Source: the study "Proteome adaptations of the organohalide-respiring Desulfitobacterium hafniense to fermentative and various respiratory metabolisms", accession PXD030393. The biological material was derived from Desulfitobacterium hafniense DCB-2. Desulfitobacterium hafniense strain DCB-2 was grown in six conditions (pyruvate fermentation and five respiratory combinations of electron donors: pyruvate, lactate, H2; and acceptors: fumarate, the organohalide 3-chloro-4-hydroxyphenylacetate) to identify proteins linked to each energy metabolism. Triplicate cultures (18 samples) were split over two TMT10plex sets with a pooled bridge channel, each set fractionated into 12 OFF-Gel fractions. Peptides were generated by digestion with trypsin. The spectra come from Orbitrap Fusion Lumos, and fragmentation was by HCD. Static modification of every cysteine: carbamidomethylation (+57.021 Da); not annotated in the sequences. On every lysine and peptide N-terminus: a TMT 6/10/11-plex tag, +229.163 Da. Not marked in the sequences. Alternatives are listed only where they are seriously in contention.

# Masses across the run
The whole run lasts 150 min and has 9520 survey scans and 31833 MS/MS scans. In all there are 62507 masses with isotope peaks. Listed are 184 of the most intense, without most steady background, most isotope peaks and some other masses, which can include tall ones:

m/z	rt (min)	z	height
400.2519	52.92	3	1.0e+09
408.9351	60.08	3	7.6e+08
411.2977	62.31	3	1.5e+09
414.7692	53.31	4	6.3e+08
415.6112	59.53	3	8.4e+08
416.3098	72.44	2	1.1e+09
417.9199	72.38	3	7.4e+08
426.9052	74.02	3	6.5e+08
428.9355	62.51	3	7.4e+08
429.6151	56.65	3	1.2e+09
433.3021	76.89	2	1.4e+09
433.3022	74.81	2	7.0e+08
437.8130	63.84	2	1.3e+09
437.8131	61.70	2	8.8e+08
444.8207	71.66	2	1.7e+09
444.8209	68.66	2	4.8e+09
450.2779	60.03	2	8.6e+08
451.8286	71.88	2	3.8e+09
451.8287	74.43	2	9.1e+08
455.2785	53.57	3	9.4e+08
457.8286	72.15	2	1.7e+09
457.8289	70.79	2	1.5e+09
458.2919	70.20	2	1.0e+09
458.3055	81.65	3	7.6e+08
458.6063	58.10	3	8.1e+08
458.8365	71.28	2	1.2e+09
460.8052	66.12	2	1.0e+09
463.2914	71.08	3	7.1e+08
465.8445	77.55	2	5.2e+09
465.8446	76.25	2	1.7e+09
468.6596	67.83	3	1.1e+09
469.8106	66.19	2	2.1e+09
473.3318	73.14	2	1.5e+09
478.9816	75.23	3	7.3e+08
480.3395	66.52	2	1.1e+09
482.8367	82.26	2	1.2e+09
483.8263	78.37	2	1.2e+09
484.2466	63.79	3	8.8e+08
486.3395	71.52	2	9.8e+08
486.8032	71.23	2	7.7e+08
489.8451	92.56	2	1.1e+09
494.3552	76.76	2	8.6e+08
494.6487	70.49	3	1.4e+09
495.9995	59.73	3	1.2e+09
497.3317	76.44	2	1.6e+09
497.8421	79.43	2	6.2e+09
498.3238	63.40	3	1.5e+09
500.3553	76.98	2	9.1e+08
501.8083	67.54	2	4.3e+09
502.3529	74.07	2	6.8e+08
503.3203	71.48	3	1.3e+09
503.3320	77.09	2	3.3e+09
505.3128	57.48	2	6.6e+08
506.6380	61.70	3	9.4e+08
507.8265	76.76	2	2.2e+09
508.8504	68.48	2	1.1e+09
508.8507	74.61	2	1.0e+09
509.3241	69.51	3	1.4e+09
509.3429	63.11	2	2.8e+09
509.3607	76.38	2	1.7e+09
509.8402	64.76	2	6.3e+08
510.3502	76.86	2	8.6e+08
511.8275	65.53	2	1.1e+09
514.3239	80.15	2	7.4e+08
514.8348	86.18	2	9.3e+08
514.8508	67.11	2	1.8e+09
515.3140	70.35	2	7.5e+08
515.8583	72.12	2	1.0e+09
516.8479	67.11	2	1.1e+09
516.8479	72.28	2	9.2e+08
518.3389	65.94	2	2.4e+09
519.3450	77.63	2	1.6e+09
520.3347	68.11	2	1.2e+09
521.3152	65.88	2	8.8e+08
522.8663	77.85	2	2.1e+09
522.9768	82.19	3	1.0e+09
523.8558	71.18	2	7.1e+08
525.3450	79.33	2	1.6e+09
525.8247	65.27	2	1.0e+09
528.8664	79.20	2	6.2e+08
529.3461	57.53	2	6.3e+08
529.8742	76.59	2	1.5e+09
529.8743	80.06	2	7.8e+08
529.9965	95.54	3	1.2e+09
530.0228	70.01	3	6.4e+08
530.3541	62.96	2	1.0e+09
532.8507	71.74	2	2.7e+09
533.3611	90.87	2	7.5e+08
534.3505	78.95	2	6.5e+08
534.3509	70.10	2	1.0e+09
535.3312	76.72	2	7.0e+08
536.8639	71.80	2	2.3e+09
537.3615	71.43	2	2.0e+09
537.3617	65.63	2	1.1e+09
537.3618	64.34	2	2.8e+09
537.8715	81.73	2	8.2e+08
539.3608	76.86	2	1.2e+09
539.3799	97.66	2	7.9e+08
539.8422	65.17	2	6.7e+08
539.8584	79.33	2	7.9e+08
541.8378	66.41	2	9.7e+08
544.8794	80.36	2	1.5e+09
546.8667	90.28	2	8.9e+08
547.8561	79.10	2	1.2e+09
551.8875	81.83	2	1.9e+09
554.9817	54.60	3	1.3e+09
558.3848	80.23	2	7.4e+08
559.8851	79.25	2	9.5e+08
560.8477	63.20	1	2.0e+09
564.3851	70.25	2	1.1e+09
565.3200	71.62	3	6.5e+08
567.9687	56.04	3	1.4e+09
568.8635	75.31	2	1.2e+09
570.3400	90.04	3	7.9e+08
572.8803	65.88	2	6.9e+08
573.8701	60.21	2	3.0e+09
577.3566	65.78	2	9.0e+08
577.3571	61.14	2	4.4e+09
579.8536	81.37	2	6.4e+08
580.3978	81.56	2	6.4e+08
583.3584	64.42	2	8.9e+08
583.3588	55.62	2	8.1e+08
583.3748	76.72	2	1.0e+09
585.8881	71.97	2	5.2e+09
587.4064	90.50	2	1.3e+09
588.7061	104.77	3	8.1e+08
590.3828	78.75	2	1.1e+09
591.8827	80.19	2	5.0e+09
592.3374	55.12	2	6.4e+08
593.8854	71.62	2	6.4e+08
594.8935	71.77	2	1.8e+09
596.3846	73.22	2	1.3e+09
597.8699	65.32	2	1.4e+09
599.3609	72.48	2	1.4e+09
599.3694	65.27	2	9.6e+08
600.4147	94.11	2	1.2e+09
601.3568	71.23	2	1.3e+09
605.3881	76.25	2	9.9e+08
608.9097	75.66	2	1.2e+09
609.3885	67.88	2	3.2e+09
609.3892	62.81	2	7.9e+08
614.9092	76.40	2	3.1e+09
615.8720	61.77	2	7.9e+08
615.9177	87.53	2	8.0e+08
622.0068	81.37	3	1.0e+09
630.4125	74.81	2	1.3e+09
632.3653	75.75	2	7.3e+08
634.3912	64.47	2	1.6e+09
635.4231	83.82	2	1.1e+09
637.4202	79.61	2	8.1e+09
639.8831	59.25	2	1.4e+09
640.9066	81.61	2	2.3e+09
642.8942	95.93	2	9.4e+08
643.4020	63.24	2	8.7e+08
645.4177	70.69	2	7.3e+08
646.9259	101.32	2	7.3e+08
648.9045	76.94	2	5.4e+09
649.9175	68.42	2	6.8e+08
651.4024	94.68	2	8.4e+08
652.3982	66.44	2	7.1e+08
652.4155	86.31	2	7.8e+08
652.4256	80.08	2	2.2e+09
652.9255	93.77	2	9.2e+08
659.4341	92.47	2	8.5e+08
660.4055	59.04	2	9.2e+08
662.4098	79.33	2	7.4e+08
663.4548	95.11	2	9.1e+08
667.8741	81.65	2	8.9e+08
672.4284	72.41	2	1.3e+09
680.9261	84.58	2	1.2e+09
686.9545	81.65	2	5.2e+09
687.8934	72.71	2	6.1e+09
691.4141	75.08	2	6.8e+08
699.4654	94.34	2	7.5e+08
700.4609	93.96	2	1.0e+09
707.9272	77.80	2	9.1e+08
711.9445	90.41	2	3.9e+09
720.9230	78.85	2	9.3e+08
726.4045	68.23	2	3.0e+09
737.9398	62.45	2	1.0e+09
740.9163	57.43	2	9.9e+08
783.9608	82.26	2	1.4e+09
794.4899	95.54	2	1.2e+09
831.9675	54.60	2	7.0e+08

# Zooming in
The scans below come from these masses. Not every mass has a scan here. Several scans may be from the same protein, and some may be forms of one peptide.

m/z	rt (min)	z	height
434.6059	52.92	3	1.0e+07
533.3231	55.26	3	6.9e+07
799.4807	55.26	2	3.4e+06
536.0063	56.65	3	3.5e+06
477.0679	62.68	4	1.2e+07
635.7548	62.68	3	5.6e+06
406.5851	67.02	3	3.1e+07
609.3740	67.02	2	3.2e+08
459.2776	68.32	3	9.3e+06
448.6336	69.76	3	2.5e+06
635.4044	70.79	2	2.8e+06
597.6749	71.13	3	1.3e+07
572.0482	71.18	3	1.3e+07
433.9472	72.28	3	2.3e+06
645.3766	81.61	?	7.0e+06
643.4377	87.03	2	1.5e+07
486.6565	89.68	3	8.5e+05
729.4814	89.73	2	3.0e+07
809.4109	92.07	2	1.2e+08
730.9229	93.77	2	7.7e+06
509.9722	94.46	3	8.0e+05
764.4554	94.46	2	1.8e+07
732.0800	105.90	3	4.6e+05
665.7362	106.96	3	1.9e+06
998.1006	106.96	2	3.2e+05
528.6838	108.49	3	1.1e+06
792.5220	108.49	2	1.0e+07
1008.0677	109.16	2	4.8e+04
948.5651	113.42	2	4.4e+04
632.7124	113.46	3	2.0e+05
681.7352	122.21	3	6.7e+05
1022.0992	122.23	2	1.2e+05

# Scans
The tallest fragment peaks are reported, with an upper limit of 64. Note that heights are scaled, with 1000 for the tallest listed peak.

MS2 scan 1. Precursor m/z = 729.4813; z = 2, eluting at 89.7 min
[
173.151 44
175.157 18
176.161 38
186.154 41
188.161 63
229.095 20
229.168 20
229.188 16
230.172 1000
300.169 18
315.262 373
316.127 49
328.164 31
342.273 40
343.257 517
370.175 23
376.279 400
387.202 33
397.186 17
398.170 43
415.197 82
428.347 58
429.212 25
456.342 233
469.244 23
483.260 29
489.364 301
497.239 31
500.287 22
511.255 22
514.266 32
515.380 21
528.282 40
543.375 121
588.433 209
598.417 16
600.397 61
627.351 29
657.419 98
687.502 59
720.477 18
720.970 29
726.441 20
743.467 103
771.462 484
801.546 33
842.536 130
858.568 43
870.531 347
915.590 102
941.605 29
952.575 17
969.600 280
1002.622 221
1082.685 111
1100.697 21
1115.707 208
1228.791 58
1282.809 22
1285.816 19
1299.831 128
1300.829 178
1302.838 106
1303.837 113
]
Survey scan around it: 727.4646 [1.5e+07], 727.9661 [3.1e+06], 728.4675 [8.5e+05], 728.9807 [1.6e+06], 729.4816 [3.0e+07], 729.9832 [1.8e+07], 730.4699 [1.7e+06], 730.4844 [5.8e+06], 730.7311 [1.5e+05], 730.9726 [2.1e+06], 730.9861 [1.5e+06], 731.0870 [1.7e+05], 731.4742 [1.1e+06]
Putative peptide: IISGGNVVIK - secure, 99%
Peaks accounted for: 376.28 is y1, 489.36 is y2, 588.43 is y3, 687.50 is y4, 801.55 is y5, 858.57 is y6, 915.59 is y7, 1002.62 is y8, 1115.71 is y9, 343.26 is b1, 456.34 is b2, 543.38 is b3, 600.40 is b4, 657.42 is b5, 771.46 is b6, 870.53 is b7, 969.60 is b8, 1082.69 is b9, 952.58 is b8-NH3, 315.26 is a1, 428.35 is a2, 515.38 is a3, 743.47 is a6, 842.54 is a7, 941.61 is a8, 720.48 is precursor-H2O(2+), 720.97 is precursor-NH3(2+), 229.10 is int. GGN, 316.13 is int. SGGN, 328.16 is int. GGNV, 230.17 is tag ion

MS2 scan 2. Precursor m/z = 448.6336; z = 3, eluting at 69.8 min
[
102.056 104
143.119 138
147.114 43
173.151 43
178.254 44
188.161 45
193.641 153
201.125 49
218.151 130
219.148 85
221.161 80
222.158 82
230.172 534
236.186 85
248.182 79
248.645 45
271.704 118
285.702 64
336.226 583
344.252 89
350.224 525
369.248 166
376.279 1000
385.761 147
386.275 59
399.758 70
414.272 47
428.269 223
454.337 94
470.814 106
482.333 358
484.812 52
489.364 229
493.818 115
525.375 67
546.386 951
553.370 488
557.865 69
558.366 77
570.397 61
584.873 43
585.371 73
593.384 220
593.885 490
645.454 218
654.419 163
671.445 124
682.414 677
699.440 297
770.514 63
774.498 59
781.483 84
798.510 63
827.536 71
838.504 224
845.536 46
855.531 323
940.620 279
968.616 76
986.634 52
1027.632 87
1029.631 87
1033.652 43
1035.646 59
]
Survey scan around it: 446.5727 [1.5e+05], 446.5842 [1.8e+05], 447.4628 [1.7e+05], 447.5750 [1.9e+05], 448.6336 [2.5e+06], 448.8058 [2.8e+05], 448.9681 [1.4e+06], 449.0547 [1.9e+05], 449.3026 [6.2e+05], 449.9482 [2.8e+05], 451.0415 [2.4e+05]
Putative peptide: RLAEVGIK - secure, 99%
Peaks accounted for: 376.28 is y1, 489.36 is y2, 546.39 is y3, 645.45 is y4, 774.50 is y5, 845.54 is y6, 386.28 is b1, 193.64 is b1(2+), 570.40 is b3, 285.70 is b3(2+), 699.44 is b4, 350.22 is b4(2+), 798.51 is b5, 399.76 is b5(2+), 855.53 is b6, 428.27 is b6(2+), 968.62 is b7, 484.81 is b7(2+), 482.33 is b2-NH3, 553.37 is b3-NH3, 682.41 is b4-NH3, 781.48 is b5-NH3, 838.50 is b6-NH3, 671.45 is a4, 770.51 is a5, 827.54 is a6, 940.62 is a7, 102.06 is Imm-E, 230.17 is tag ion

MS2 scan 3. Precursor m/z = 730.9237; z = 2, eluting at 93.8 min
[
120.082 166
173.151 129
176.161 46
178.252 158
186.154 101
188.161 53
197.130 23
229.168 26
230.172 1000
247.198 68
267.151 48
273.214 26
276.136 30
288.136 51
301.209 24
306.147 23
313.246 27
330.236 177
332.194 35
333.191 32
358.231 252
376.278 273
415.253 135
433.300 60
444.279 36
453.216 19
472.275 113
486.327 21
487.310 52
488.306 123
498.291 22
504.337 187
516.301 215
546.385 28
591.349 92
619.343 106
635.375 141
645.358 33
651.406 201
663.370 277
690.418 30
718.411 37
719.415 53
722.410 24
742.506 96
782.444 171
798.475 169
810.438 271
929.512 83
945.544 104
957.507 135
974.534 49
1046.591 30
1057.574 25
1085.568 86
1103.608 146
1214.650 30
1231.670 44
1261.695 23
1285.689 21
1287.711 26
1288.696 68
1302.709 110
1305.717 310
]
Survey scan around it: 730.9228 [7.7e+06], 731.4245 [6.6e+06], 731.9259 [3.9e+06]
Putative peptide: QGTFFFQK - secure, 99%
Peaks accounted for: 376.28 is y1, 504.34 is y2, 651.41 is y3, 798.48 is y4, 945.54 is y5, 1046.59 is y6, 1103.61 is y7, 358.23 is b1, 415.25 is b2, 516.30 is b3, 663.37 is b4, 810.44 is b5, 957.51 is b6, 1085.57 is b7, 486.33 is y2-H2O, 487.31 is y2-NH3, 498.29 is b3-H2O, 645.36 is b4-H2O, 330.24 is a1, 488.31 is a3, 635.38 is a4, 782.44 is a5, 929.51 is a6, 1057.57 is a7, 722.41 is precursor-NH3(2+), 276.14 is int. FQ, 288.14 is int. GTF-H2O, 306.15 is int. GTF, 453.22 is int. GTFF, 120.08 is Imm-F, 230.17 is tag ion

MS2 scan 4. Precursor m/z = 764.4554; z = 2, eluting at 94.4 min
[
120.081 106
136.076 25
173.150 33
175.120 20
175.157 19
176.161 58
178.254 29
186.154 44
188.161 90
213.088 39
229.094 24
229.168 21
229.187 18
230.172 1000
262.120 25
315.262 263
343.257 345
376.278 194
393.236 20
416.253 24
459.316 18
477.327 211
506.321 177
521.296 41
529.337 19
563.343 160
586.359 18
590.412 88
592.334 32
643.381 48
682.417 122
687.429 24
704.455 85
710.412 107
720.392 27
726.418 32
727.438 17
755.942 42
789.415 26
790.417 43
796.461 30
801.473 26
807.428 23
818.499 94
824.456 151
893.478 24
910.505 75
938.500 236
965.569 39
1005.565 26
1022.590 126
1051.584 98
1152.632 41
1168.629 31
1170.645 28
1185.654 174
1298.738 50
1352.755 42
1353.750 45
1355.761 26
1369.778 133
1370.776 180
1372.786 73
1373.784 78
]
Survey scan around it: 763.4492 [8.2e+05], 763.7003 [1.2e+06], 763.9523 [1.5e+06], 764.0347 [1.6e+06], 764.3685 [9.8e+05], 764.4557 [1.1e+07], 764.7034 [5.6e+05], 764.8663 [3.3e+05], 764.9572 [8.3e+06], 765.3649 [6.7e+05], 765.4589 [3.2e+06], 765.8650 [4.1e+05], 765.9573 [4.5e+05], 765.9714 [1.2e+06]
Putative peptide: LYGFNNLTK - secure, 99%
Peaks accounted for: 376.28 is y1, 477.33 is y2, 590.41 is y3, 704.46 is y4, 818.50 is y5, 965.57 is y6, 1022.59 is y7, 1185.65 is y8, 343.26 is b1, 506.32 is b2, 563.34 is b3, 710.41 is b4, 824.46 is b5, 938.50 is b6, 1051.58 is b7, 1152.63 is b8, 459.32 is y2-H2O, 687.43 is y4-NH3, 801.47 is y5-NH3, 1005.57 is y7-NH3, 1168.63 is y8-NH3, 807.43 is b5-NH3, 315.26 is a1, 682.42 is a4, 796.46 is a5, 910.51 is a6, 755.94 is precursor-NH3(2+), 229.09 is int. NN, 262.12 is int. FN, 120.08 is Imm-F, 136.08 is Imm-Y, 230.17 is tag ion

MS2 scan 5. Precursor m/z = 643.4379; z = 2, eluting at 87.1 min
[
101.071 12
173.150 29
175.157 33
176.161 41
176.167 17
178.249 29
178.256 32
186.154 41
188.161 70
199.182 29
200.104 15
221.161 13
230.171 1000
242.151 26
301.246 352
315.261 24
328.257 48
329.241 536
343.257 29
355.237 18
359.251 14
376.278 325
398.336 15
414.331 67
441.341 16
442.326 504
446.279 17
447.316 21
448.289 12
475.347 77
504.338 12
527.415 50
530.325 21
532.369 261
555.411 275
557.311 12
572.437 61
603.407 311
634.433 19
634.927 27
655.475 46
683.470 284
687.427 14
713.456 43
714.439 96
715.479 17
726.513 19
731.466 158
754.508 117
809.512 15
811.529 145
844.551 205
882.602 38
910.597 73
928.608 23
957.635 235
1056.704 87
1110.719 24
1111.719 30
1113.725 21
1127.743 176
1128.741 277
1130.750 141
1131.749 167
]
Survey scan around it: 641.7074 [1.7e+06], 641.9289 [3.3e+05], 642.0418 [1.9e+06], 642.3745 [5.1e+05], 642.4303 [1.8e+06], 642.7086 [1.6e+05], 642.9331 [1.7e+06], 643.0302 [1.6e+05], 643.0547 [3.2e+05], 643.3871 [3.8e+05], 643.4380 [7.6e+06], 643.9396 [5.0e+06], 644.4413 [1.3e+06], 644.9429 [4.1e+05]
Putative peptide: VLLQAGVK - secure, 99%
Peaks accounted for: 376.28 is y1, 475.35 is y2, 532.37 is y3, 603.41 is y4, 731.47 is y5, 844.55 is y6, 957.64 is y7, 329.24 is b1, 442.33 is b2, 555.41 is b3, 683.47 is b4, 754.51 is b5, 811.53 is b6, 910.60 is b7, 359.25 is y1-NH3, 714.44 is y5-NH3, 301.25 is a1, 414.33 is a2, 527.42 is a3, 655.48 is a4, 726.51 is a5, 882.60 is a7, 634.43 is precursor-H2O(2+), 634.93 is precursor-NH3(2+), 200.10 is int. QA, 242.15 is int. LQ, 355.24 is int. LLQ, 101.07 is Imm-Q, 230.17 is tag ion

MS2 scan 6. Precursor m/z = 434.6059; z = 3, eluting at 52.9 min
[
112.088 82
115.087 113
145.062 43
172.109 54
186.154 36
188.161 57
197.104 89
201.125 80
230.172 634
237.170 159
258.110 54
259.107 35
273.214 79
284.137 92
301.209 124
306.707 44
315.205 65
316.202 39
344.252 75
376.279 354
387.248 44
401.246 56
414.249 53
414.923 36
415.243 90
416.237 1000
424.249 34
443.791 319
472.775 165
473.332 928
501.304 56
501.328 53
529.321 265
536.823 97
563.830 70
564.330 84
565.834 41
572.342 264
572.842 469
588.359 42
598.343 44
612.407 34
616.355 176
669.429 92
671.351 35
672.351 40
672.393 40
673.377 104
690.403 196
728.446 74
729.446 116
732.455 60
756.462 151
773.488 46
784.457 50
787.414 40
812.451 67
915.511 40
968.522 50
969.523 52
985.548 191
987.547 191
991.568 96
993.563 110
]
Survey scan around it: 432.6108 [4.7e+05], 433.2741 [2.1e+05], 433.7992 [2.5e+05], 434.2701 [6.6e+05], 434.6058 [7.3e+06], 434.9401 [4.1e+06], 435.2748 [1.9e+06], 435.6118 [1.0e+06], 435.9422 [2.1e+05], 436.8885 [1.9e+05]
Putative peptide: ADISGRPK - secure, 99%
Peaks accounted for: 376.28 is y1, 473.33 is y2, 237.17 is y2(2+), 773.49 is y5, 387.25 is y5(2+), 443.79 is y6(2+), 501.30 is y7(2+), 301.21 is b1, 416.24 is b2, 529.32 is b3, 616.36 is b4, 673.38 is b5, 415.24 is b6(2+), 612.41 is y3-NH3, 306.71 is y3-NH3(2+), 669.43 is y4-NH3, 756.46 is y5-NH3, 598.34 is b4-H2O, 812.45 is b6-NH3, 273.21 is a1, 501.33 is a3, 588.36 is a4, 145.06 is int. SG, 201.13 is int. IS, 414.25 is int. ISGR, 112.09 is Imm-R-NH3, 230.17 is tag ion

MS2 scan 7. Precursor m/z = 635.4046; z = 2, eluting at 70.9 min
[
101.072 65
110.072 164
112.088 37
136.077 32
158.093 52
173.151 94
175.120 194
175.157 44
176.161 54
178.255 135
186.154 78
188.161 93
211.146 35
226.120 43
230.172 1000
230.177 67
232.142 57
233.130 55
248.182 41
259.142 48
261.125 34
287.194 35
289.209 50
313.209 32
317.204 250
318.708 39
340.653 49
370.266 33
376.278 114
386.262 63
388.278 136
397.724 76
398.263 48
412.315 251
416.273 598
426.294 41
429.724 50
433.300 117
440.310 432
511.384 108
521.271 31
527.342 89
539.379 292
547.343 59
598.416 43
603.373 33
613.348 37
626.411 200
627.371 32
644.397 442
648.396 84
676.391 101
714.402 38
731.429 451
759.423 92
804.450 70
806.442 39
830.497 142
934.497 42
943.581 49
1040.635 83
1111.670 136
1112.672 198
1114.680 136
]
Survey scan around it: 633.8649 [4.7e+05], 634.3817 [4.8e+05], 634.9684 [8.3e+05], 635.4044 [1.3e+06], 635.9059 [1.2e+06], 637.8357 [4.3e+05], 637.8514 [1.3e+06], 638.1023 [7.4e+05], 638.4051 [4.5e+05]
Putative peptide: PLVSPNGK - secure, 99%
Peaks accounted for: 376.28 is y1, 433.30 is y2, 547.34 is y3, 644.40 is y4, 731.43 is y5, 830.50 is y6, 943.58 is y7, 440.31 is b2, 539.38 is b3, 626.41 is b4, 416.27 is y2-NH3, 627.37 is y4-NH3, 714.40 is y5-NH3, 412.32 is a2, 511.38 is a3, 598.42 is a4, 230.17 is tag ion

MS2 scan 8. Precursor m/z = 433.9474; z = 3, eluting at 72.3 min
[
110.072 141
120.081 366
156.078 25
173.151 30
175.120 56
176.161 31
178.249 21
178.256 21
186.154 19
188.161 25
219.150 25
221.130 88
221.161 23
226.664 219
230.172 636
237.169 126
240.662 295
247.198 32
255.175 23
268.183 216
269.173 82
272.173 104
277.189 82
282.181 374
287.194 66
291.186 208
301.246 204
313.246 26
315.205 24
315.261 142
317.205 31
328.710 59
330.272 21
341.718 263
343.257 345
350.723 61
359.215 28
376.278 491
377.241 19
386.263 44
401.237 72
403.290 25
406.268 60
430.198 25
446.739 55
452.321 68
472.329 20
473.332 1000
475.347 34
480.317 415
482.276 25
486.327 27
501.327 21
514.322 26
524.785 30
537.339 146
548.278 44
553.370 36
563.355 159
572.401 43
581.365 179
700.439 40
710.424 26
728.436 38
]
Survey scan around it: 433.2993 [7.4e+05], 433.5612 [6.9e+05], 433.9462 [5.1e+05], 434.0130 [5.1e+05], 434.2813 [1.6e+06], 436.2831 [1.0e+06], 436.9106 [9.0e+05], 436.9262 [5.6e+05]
Putative peptide: IHTFVPK - secure, 98%
Peaks accounted for: 376.28 is y1, 473.33 is y2, 237.17 is y2(2+), 572.40 is y3, 343.26 is b1, 480.32 is b2, 240.66 is b2(2+), 581.37 is b3, 291.19 is b3(2+), 728.44 is b4, 563.36 is b3-H2O, 282.18 is b3-H2O(2+), 710.42 is b4-H2O, 315.26 is a1, 452.32 is a2, 553.37 is a3, 700.44 is a4, 110.07 is Imm-H, 120.08 is Imm-F, 230.17 is tag ion

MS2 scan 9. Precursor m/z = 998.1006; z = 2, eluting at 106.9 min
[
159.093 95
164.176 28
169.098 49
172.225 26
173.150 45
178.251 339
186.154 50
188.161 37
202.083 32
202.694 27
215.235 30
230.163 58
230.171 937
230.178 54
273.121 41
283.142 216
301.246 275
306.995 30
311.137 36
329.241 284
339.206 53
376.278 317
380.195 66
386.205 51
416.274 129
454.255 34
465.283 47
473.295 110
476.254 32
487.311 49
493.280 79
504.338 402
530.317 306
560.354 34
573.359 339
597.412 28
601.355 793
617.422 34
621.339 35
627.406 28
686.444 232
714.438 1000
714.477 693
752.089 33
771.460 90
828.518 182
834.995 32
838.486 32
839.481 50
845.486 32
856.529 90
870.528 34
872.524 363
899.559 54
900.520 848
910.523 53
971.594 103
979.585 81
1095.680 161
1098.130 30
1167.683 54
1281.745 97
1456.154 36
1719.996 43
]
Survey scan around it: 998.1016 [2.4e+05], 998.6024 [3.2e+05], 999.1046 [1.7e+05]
Putative peptide: VSGGALWVPANPLQK - secure, 99%
Peaks accounted for: 376.28 is y1, 504.34 is y2, 617.42 is y3, 714.48 is y4, 828.52 is y5, 899.56 is y6, 1095.68 is y8, 329.24 is b1, 416.27 is b2, 473.30 is b3, 530.32 is b4, 601.36 is b5, 714.44 is b6, 900.52 is b7, 1167.68 is b10, 487.31 is y2-NH3, 979.59 is y7-NH3, 301.25 is a1, 573.36 is a5, 686.44 is a6, 872.52 is a7, 169.10 is int. PA, 202.08 is int. SGG, 273.12 is int. SGGA, 283.14 is int. PAN, 339.21 is int. PLQ, 380.20 is int. PANP, 493.28 is int. PANPL, 621.34 is int. PANPLQ, 159.09 is Imm-W, 230.17 is tag ion

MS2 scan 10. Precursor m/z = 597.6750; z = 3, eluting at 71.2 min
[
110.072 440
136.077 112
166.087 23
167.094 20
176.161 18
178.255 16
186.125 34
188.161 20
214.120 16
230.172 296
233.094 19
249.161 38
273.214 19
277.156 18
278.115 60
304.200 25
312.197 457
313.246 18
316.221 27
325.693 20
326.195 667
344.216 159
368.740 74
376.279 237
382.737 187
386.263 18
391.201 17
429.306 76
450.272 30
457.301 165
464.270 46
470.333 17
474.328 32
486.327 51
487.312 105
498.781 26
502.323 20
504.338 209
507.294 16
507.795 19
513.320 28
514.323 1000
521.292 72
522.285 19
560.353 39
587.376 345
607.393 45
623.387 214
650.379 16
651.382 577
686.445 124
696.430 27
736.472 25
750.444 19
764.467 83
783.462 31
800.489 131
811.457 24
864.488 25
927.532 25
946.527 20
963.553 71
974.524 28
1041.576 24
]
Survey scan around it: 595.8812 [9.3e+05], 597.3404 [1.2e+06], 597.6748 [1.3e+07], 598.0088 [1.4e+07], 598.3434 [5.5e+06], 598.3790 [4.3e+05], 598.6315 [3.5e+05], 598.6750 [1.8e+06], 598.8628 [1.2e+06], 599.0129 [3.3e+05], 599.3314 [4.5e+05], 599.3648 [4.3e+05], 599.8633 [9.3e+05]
Putative peptide: NLGHLYNVM[+15.9949]QK - uncertain, 55%; alternatively NLGHLYNM[+15.9949]VQK - uncertain, 45%
Peaks accounted for (best match): 376.28 is y1, 504.34 is y2, 750.44 is y4, 864.49 is y5, 344.22 is b1, 457.30 is b2, 514.32 is b3, 651.38 is b4, 326.20 is b4(2+), 764.47 is b5, 382.74 is b5(2+), 927.53 is b6, 464.27 is b6(2+), 1041.58 is b7, 521.29 is b7(2+), 487.31 is y2-NH3, 587.38 is y3-CH4SO, 686.45 is y4-CH4SO, 800.49 is y5-CH4SO, 963.55 is y6-CH4SO, 316.22 is a1, 429.31 is a2, 486.33 is a3, 623.39 is a4, 736.47 is a5, 186.13 is int. NV-CO, 214.12 is int. NV, 249.16 is int. LY-CO, 277.16 is int. LY, 278.12 is int. YN, 391.20 is int. LYN, 110.07 is Imm-H, 136.08 is Imm-Y, 230.17 is tag ion

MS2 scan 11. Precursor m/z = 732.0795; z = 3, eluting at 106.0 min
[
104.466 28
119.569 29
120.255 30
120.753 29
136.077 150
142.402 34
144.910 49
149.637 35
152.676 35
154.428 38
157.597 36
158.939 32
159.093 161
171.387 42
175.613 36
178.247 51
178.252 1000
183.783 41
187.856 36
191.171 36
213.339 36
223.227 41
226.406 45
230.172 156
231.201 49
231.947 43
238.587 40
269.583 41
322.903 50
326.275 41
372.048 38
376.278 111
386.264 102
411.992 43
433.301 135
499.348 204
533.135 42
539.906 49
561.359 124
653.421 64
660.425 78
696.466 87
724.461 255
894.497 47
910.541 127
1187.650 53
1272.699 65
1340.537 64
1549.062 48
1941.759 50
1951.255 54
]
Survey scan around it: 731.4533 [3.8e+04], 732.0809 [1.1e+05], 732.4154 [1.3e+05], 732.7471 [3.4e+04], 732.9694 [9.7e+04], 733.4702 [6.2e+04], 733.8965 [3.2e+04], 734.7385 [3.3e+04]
Putative peptide: GVLPGAWYNISM[+15.9949]VQGK - secure, 99%
Peaks accounted for: 376.28 is y1, 433.30 is y2, 561.36 is y3, 660.43 is y4, 894.50 is y6, 386.26 is b2, 499.35 is b3, 653.42 is b5, 724.46 is b6, 910.54 is b7, 1187.65 is b9, 696.47 is a6, 136.08 is Imm-Y, 159.09 is Imm-W, 230.17 is tag ion

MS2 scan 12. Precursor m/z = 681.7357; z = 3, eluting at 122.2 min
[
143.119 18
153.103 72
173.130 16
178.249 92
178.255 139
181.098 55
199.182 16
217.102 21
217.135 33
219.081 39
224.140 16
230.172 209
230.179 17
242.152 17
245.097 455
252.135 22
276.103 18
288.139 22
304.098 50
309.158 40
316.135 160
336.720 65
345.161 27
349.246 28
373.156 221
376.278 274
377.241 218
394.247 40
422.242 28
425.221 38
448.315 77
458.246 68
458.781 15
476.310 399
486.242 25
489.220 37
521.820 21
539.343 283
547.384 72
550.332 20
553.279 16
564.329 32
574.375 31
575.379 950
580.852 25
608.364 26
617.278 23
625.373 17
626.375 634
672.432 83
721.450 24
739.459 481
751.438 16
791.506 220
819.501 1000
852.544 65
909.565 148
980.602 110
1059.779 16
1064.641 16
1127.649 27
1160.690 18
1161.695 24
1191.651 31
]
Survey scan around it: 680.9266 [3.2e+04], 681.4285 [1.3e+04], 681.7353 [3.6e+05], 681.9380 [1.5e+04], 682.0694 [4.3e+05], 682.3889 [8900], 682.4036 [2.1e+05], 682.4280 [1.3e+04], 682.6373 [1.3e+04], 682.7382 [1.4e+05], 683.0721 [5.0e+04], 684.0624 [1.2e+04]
Putative peptide: FVVPFPM[+15.9949]AGILSYK - secure, 99%
Peaks accounted for: 376.28 is y1, 539.34 is y2, 626.38 is y3, 739.46 is y4, 852.54 is y5, 909.57 is y6, 980.60 is y7, 1127.65 is y8, 564.33 is y8(2+), 377.24 is b1, 476.31 is b2, 575.38 is b3, 672.43 is b4, 819.50 is b5, 1191.65 is b9, 608.36 is y3-H2O, 721.45 is y4-H2O, 1160.69 is y9-CH4SO, 349.25 is a1, 448.32 is a2, 547.38 is a3, 791.51 is a5, 217.10 is int. PM[+15.9949]-CO, 219.08 is int. M[+15.9949]A, 242.15 is int. AGI, 245.10 is int. PM[+15.9949], 276.10 is int. M[+15.9949]AG, 316.14 is int. PM[+15.9949]A, 373.16 is int. PM[+15.9949]AG, 486.24 is int. PM[+15.9949]AGI, 489.22 is int. PFPM[+15.9949], 617.28 is int. PFPM[+15.9949]AG, 230.17 is tag ion, 1161.70 is y9-CH4SO iso1

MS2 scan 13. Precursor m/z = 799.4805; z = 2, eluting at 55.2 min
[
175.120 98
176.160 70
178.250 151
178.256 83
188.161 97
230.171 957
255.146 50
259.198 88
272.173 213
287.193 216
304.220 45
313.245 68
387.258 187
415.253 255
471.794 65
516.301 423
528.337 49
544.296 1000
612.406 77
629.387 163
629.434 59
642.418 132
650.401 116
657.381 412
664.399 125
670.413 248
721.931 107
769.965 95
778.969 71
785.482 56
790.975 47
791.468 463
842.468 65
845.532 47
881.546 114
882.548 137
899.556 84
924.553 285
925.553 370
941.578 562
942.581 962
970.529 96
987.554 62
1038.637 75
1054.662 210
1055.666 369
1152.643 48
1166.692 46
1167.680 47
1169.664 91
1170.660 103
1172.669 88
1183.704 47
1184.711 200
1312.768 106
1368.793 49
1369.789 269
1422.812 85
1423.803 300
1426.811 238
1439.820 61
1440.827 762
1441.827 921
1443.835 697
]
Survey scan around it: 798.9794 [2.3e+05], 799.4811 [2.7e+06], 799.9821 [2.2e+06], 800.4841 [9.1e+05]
Putative peptide: GQEIPSQKPR - secure, 99%
Peaks accounted for: 175.12 is y1, 272.17 is y2, 629.43 is y3, 941.58 is y6, 1054.66 is y7, 1183.70 is y8, 287.19 is b1, 415.25 is b2, 544.30 is b3, 657.38 is b4, 255.15 is y2-NH3, 612.41 is y3-NH3, 924.55 is y6-NH3, 259.20 is a1, 387.26 is a2, 516.30 is a3, 629.39 is a4, 670.41 is int. PSQK, 230.17 is tag ion

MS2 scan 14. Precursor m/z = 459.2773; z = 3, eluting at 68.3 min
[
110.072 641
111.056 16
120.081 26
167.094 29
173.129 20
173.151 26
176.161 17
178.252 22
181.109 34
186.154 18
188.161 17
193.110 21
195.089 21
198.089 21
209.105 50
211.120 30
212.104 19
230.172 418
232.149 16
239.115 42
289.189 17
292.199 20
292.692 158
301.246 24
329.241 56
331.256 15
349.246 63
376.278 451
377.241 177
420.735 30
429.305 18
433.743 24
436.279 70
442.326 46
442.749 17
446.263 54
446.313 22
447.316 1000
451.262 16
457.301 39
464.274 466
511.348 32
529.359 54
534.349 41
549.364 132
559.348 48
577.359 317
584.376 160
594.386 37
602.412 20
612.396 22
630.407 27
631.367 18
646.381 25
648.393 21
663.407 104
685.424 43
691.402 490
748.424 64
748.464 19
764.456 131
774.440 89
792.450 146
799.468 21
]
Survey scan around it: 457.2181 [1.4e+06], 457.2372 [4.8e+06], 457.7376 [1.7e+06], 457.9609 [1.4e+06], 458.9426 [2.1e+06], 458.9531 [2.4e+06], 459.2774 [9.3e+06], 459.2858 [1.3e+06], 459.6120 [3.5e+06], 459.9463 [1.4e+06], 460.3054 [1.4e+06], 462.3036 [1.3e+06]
Putative peptide: FSLNTHAK - secure, 99%
Peaks accounted for: 376.28 is y1, 447.32 is y2, 584.38 is y3, 292.69 is y3(2+), 685.42 is y4, 799.47 is y5, 377.24 is b1, 464.27 is b2, 577.36 is b3, 691.40 is b4, 792.45 is b5, 429.31 is y2-H2O, 446.26 is b2-H2O, 559.35 is b3-H2O, 774.44 is b5-H2O, 349.25 is a1, 436.28 is a2, 549.36 is a3, 663.41 is a4, 764.46 is a5, 181.11 is int. HA-CO, 209.11 is int. HA, 211.12 is int. TH-CO, 239.12 is int. TH, 110.07 is Imm-H, 120.08 is Imm-F, 230.17 is tag ion
Apparently also in the isolation window: VLSTPNSAK/3 at m/z 458.95, with 442.33 is b2, 529.36 is b3, 534.35 is y3, 630.41 is b4, 648.39 is y4

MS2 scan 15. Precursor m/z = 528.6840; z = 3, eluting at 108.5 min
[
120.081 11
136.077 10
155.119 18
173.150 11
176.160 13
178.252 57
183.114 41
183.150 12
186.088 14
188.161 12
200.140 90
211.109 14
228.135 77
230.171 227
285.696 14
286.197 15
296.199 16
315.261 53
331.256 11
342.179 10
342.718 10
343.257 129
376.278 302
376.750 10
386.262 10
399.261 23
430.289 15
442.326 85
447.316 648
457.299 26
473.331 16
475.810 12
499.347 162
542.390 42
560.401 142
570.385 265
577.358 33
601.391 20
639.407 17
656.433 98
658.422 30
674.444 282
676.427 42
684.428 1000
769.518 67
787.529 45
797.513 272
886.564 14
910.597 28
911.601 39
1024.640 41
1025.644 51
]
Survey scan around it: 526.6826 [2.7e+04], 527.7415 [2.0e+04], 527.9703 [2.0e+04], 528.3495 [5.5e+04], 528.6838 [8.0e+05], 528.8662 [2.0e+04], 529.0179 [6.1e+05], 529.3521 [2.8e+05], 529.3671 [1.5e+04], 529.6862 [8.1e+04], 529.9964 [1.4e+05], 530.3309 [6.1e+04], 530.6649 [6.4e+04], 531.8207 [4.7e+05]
Putative peptide: IVGANILNIAK - secure, 99%
Peaks accounted for: 376.28 is y1, 447.32 is y2, 560.40 is y3, 674.44 is y4, 787.53 is y5, 343.26 is b1, 442.33 is b2, 499.35 is b3, 570.39 is b4, 684.43 is b5, 797.51 is b6, 910.60 is b7, 1024.64 is b8, 430.29 is y2-NH3, 542.39 is y3-H2O, 656.43 is y4-H2O, 315.26 is a1, 769.52 is a6, 186.09 is int. AN, 200.14 is int. NI-CO, 228.14 is int. NI, 342.18 is int. VGAN, 230.17 is tag ion, 1025.64 is b8 iso1

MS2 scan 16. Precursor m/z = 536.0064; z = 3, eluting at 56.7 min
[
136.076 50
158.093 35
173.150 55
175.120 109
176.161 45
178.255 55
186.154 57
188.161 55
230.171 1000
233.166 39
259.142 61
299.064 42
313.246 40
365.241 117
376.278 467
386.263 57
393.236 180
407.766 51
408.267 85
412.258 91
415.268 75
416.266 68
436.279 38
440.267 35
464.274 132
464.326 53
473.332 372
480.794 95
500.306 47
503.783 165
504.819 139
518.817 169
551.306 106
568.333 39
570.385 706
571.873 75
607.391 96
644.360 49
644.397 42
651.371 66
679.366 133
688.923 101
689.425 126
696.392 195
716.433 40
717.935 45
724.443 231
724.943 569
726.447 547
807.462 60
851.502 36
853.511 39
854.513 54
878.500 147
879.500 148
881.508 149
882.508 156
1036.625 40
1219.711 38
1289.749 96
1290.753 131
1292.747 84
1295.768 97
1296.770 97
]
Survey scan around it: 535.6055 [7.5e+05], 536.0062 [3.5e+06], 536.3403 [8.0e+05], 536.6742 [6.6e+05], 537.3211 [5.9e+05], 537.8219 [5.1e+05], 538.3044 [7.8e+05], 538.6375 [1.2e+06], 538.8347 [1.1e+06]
Putative peptide: YASQKPPK - secure, 99%
Peaks accounted for: 376.28 is y1, 473.33 is y2, 570.39 is y3, 464.33 is y4(2+), 571.87 is y6(2+), 607.39 is y7(2+), 393.24 is b1, 464.27 is b2, 551.31 is b3, 679.37 is b4, 1036.63 is b5, 518.82 is b5(2+), 365.24 is a1, 436.28 is a2, 651.37 is a4, 644.40 is int. ASQK, 136.08 is Imm-Y, 230.17 is tag ion

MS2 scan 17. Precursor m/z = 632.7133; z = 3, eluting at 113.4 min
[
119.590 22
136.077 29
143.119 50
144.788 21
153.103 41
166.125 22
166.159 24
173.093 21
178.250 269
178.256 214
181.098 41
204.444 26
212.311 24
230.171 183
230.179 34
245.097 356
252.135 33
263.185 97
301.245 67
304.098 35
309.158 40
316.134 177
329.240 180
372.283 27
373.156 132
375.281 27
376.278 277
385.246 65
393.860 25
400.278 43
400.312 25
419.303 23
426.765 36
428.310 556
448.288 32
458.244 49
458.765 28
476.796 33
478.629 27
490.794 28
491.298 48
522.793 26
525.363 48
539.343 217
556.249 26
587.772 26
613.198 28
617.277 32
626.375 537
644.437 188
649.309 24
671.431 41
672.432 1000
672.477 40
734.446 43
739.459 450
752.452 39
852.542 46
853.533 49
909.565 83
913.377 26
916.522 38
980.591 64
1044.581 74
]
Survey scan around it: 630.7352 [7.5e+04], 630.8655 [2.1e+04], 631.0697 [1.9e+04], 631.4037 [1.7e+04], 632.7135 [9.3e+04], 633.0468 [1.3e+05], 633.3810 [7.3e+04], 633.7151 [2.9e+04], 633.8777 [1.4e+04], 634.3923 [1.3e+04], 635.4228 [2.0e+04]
Compared with scan 12, the neutral mass is about 147.07 Da lighter. Shared peaks include that scan's y1, y2, y3, y4, y5 and y6. Shifted by that mass: scan 12's b2 to 329.24 (b1 here), b3 to 428.31 (b2 here), b4 to 525.36 (b3 here), b5 to 672.43 (b4 here), b9 to 1044.58 (b8 here).
Putative peptide: VVPFPM[+15.9949]AGILSYK - secure, 98%
Peaks accounted for: 376.28 is y1, 539.34 is y2, 626.38 is y3, 739.46 is y4, 852.54 is y5, 909.57 is y6, 329.24 is b1, 428.31 is b2, 525.36 is b3, 672.43 is b4, 916.52 is b6, 1044.58 is b8, 301.25 is a1, 400.31 is a2, 644.44 is a4, 245.10 is int. PM[+15.9949], 316.13 is int. PM[+15.9949]A, 373.16 is int. PM[+15.9949]AG, 617.28 is int. PFPM[+15.9949]AG, 136.08 is Imm-Y, 230.17 is tag ion

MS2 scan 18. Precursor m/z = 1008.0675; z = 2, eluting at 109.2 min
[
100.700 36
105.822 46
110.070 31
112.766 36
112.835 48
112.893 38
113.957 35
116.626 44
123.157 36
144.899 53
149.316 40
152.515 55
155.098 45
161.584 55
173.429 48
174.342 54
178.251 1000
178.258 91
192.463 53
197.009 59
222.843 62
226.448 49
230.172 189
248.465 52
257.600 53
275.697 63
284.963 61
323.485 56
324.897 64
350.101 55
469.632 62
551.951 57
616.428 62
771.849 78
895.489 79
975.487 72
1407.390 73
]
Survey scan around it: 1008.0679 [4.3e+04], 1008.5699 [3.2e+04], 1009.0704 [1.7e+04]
Putative peptide: no confident match

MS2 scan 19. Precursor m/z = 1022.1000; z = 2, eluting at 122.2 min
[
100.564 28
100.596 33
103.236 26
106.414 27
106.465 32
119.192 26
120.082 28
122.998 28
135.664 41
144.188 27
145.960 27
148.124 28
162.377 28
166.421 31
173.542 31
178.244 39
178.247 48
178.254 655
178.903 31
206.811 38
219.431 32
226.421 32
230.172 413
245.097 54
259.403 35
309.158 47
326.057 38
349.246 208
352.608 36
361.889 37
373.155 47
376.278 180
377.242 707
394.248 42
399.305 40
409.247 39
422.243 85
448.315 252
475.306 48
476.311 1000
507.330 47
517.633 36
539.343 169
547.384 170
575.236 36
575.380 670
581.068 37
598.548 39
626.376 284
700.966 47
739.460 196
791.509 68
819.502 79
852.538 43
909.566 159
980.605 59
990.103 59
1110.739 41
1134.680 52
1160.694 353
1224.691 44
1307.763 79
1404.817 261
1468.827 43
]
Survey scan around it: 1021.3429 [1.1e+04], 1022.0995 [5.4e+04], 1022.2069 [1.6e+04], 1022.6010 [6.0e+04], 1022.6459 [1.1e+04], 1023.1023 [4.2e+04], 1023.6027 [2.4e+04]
Same neutral mass as scan 12, in a different charge state and at about the same time. Shared peaks include that scan's b5, y1, y2, y3, y4, y5, y6 and y7.
Putative peptide: FVVPFPM[+15.9949]AGILSYK - secure, 99%
Peaks accounted for: 376.28 is y1, 539.34 is y2, 626.38 is y3, 739.46 is y4, 852.54 is y5, 909.57 is y6, 980.61 is y7, 1224.69 is y9, 1468.83 is y11, 377.24 is b1, 476.31 is b2, 575.38 is b3, 819.50 is b5, 1160.69 is y9-CH4SO, 1307.76 is y10-CH4SO, 1404.82 is y11-CH4SO, 349.25 is a1, 448.32 is a2, 547.38 is a3, 791.51 is a5, 990.10 is precursor-CH4SO(2+), 245.10 is int. PM[+15.9949], 373.16 is int. PM[+15.9949]AG, 120.08 is Imm-F, 230.17 is tag ion

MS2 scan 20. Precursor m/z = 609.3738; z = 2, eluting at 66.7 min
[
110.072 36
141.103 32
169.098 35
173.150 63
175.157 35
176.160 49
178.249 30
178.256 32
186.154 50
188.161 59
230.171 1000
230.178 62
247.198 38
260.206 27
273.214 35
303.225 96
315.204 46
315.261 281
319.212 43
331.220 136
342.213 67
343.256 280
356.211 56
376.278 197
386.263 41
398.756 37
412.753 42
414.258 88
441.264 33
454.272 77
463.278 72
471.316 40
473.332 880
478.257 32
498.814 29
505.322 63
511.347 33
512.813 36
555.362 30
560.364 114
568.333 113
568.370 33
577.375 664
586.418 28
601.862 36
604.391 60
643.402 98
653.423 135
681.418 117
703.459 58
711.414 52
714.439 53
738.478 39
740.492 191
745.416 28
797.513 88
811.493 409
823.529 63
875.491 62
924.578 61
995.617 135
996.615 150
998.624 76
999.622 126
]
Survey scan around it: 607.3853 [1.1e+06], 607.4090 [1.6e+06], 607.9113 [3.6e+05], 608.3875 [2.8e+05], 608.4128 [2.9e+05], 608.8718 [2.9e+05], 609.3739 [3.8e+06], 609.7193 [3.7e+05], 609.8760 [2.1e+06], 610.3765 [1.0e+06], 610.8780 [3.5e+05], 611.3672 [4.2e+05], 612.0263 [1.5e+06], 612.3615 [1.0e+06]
Putative peptide: LPAM[+15.9949]SPK - secure, 99%
Peaks accounted for: 376.28 is y1, 473.33 is y2, 560.36 is y3, 875.49 is y6, 343.26 is b1, 511.35 is b3, 745.42 is b5, 643.40 is y4-CH4SO, 714.44 is y5-CH4SO, 811.49 is y6-CH4SO, 681.42 is b5-CH4SO, 315.26 is a1, 577.38 is precursor-CH4SO(2+), 230.17 is tag ion

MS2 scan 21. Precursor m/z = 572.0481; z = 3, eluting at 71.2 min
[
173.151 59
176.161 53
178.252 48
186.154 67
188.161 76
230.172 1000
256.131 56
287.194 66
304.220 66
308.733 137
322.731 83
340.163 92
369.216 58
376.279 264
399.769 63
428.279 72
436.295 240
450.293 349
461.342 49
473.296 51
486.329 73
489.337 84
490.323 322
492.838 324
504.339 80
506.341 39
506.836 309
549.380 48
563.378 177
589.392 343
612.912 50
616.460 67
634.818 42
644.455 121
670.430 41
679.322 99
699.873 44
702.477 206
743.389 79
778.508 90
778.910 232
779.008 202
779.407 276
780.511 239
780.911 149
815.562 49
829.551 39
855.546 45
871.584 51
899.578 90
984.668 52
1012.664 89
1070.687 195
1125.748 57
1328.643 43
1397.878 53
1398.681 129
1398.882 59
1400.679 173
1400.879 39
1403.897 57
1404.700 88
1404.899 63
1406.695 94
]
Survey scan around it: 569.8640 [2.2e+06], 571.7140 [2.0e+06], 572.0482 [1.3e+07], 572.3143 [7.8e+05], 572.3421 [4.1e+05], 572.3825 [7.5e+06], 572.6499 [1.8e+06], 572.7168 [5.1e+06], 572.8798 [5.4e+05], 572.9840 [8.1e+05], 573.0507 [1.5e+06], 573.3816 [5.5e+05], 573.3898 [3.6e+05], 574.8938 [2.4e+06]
Putative peptide: GKPGTIIVNK - secure, 99%
Peaks accounted for: 376.28 is y1, 490.32 is y2, 589.39 is y3, 702.48 is y4, 815.56 is y5, 1070.69 is y8, 287.19 is b1, 644.46 is b2, 322.73 is b2(2+), 399.77 is b4(2+), 899.58 is b5, 450.29 is b5(2+), 1012.66 is b6, 506.84 is b6(2+), 1125.75 is b7, 563.38 is b7(2+), 612.91 is b8(2+), 473.30 is y2-NH3, 616.46 is a2, 871.58 is a5, 984.67 is a6, 256.13 is int. PGT, 369.22 is int. PGTI, 230.17 is tag ion

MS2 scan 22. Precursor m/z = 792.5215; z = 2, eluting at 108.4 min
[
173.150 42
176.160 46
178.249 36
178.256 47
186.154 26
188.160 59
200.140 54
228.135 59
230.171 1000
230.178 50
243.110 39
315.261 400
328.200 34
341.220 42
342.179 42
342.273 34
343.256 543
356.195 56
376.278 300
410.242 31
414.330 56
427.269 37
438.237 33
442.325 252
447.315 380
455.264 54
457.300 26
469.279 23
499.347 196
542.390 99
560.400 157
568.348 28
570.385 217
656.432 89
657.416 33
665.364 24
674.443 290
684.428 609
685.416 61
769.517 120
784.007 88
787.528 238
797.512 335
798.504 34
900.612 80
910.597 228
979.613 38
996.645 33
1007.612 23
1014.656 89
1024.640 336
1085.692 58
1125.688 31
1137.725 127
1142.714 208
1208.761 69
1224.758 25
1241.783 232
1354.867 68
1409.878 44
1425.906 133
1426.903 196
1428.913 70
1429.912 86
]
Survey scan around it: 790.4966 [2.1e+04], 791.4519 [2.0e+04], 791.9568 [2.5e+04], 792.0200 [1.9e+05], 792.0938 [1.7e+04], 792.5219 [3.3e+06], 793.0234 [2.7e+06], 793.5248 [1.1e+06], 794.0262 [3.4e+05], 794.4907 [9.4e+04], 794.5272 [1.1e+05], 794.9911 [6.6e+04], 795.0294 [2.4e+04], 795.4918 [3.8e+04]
Same neutral mass as scan 15, at another charge and at about the same time. Shared peaks include scan 15's b6, b7, b8, y1, y2, y3, y4 and y5.
Putative peptide: IVGANILNIAK - secure, 99%
Peaks accounted for: 376.28 is y1, 447.32 is y2, 560.40 is y3, 674.44 is y4, 787.53 is y5, 900.61 is y6, 1014.66 is y7, 1085.69 is y8, 1142.71 is y9, 1241.78 is y10, 343.26 is b1, 442.33 is b2, 499.35 is b3, 570.39 is b4, 684.43 is b5, 797.51 is b6, 910.60 is b7, 1024.64 is b8, 1137.73 is b9, 1208.76 is b10, 542.39 is y3-H2O, 656.43 is y4-H2O, 657.42 is y4-NH3, 1125.69 is y9-NH3, 1224.76 is y10-NH3, 1007.61 is b8-NH3, 315.26 is a1, 414.33 is a2, 769.52 is a6, 996.65 is a8, 784.01 is precursor-NH3(2+), 200.14 is int. NI-CO, 228.14 is int. NI, 243.11 is int. GAN, 341.22 is int. NIL, 342.18 is int. VGAN, 356.20 is int. GANI, 455.26 is int. NILN, 230.17 is tag ion

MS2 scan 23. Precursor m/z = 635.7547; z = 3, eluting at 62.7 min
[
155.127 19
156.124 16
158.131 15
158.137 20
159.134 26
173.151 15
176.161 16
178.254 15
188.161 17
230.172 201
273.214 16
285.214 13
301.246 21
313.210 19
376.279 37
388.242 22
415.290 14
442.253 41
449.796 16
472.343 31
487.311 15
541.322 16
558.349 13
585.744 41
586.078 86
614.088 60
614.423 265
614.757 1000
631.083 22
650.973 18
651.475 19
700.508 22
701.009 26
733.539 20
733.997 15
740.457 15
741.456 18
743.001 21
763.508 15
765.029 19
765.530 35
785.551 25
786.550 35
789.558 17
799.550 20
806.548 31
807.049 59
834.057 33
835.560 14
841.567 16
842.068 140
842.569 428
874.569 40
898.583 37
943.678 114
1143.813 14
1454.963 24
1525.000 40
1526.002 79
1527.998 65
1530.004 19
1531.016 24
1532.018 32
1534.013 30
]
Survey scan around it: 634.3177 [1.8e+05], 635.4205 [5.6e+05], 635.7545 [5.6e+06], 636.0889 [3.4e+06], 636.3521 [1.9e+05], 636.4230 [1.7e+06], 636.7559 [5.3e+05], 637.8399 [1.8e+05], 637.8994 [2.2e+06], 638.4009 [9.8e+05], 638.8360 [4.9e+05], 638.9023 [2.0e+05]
Putative peptide: M[+15.9949]EVKPLKK - probable, 90%
Peaks accounted for: 376.28 is y1, 733.54 is y2, 943.68 is y4, 472.34 is y4(2+), 650.97 is y5(2+), 700.51 is y6(2+), 765.03 is y7(2+), 442.25 is b2-CH4SO, 541.32 is b3-CH4SO, 898.58 is b4-CH4SO, 614.42 is precursor-CH4SO(3+), 230.17 is tag ion, 651.48 is y5(2+) iso1, 701.01 is y6(2+) iso1, 765.53 is y7(2+) iso1

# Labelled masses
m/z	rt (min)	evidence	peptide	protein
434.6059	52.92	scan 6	ADISGRPK	GTP diphosphokinase (B8FQT9)
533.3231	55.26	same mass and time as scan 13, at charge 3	GQEIPSQKPR	Flagellar Assembly Protein A N-terminal region domain-containing protein (B8FTL6)
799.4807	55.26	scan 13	GQEIPSQKPR	Flagellar Assembly Protein A N-terminal region domain-containing protein (B8FTL6)
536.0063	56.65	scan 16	YASQKPPK	Fumarate reductase/succinate dehydrogenase flavoprotein domain protein (B8FWV5)
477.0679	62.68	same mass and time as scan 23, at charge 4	M[+15.9949]EVKPLKK	speD
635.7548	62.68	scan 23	M[+15.9949]EVKPLKK	speD
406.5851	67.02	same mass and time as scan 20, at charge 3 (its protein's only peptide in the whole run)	LPAM[+15.9949]SPK	Short-chain dehydrogenase/reductase SDR (B8G198) (rests on one peptide)
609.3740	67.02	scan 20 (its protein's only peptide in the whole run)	LPAM[+15.9949]SPK	Short-chain dehydrogenase/reductase SDR (B8G198) (rests on one peptide)
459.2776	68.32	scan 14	FSLNTHAK	Fumarate reductase/succinate dehydrogenase flavoprotein domain protein (B8FWV5)
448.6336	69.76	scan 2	RLAEVGIK	GTP diphosphokinase (B8FQT9)
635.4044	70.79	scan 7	PLVSPNGK	Metal dependent phosphohydrolase (B8G2K4)
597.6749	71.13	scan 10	NLGHLYNVM[+15.9949]QK (uncertain)	GTP diphosphokinase (B8FQT9), if the peptide is right
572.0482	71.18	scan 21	GKPGTIIVNK	Fumarate reductase/succinate dehydrogenase flavoprotein domain protein (B8FWV5)
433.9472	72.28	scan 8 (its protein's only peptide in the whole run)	IHTFVPK	DUF2974 domain-containing protein (B8FX43) (rests on one peptide)
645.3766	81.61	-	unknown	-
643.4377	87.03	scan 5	VLLQAGVK	Metal dependent phosphohydrolase (B8G2K4)
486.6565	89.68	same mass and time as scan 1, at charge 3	IISGGNVVIK	Flagellar Assembly Protein A N-terminal region domain-containing protein (B8FTL6)
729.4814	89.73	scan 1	IISGGNVVIK	Flagellar Assembly Protein A N-terminal region domain-containing protein (B8FTL6)
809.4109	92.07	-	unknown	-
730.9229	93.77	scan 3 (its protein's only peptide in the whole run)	QGTFFFQK	Sigma54 specific transcriptional regulator, Fis family (B8FUV2) (rests on one peptide)
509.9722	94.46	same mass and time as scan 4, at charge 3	LYGFNNLTK	speD
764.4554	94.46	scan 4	LYGFNNLTK	speD
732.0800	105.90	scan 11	GVLPGAWYNISM[+15.9949]VQGK	Flagellar Assembly Protein A N-terminal region domain-containing protein (B8FTL6)
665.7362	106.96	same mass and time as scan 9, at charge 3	VSGGALWVPANPLQK	Fumarate reductase/succinate dehydrogenase flavoprotein domain protein (B8FWV5)
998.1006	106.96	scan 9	VSGGALWVPANPLQK	Fumarate reductase/succinate dehydrogenase flavoprotein domain protein (B8FWV5)
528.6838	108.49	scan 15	IVGANILNIAK	speD
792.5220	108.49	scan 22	IVGANILNIAK	speD
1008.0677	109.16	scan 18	unknown	-
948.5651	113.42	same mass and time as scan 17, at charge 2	VVPFPM[+15.9949]AGILSYK	Flagellar Assembly Protein A N-terminal region domain-containing protein (B8FTL6)
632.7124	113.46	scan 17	VVPFPM[+15.9949]AGILSYK	Flagellar Assembly Protein A N-terminal region domain-containing protein (B8FTL6)
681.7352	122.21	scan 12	FVVPFPM[+15.9949]AGILSYK	Flagellar Assembly Protein A N-terminal region domain-containing protein (B8FTL6)
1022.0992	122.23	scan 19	FVVPFPM[+15.9949]AGILSYK	Flagellar Assembly Protein A N-terminal region domain-containing protein (B8FTL6)

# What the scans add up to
- Scans 1, 11, 12, 13, 17 and 19: 5 peptides of Flagellar Assembly Protein A N-terminal region domain-containing protein (Dhaf_4099, B8FTL6). These scans cover residues 40-53, 152-167, 236-245 and 526-535 of its 598 residues.
- Scans 2 and 6: 2 peptides of GTP diphosphokinase (Dhaf_3609, B8FQT9). These scans cover residues 221-236 of its 726 residues. Scan 10 may belong here too.
- Scans 4, 15, 22 and 23: 3 peptides of S-adenosylmethionine decarboxylase proenzyme (speD, B8G177). These scans cover residues 1-8, 11-19 and 63-73 of its 276 residues.
- Scans 5 and 7: 2 peptides of Metal dependent phosphohydrolase (Dhaf_3336, B8G2K4). These scans cover residues 18-33 of its 356 residues.
- Scans 9, 14, 16 and 21: 4 peptides of Fumarate reductase/succinate dehydrogenase flavoprotein domain protein (Dhaf_0777, B8FWV5). These scans cover residues 91-105, 204-211, 342-351 and 442-449 of its 566 residues.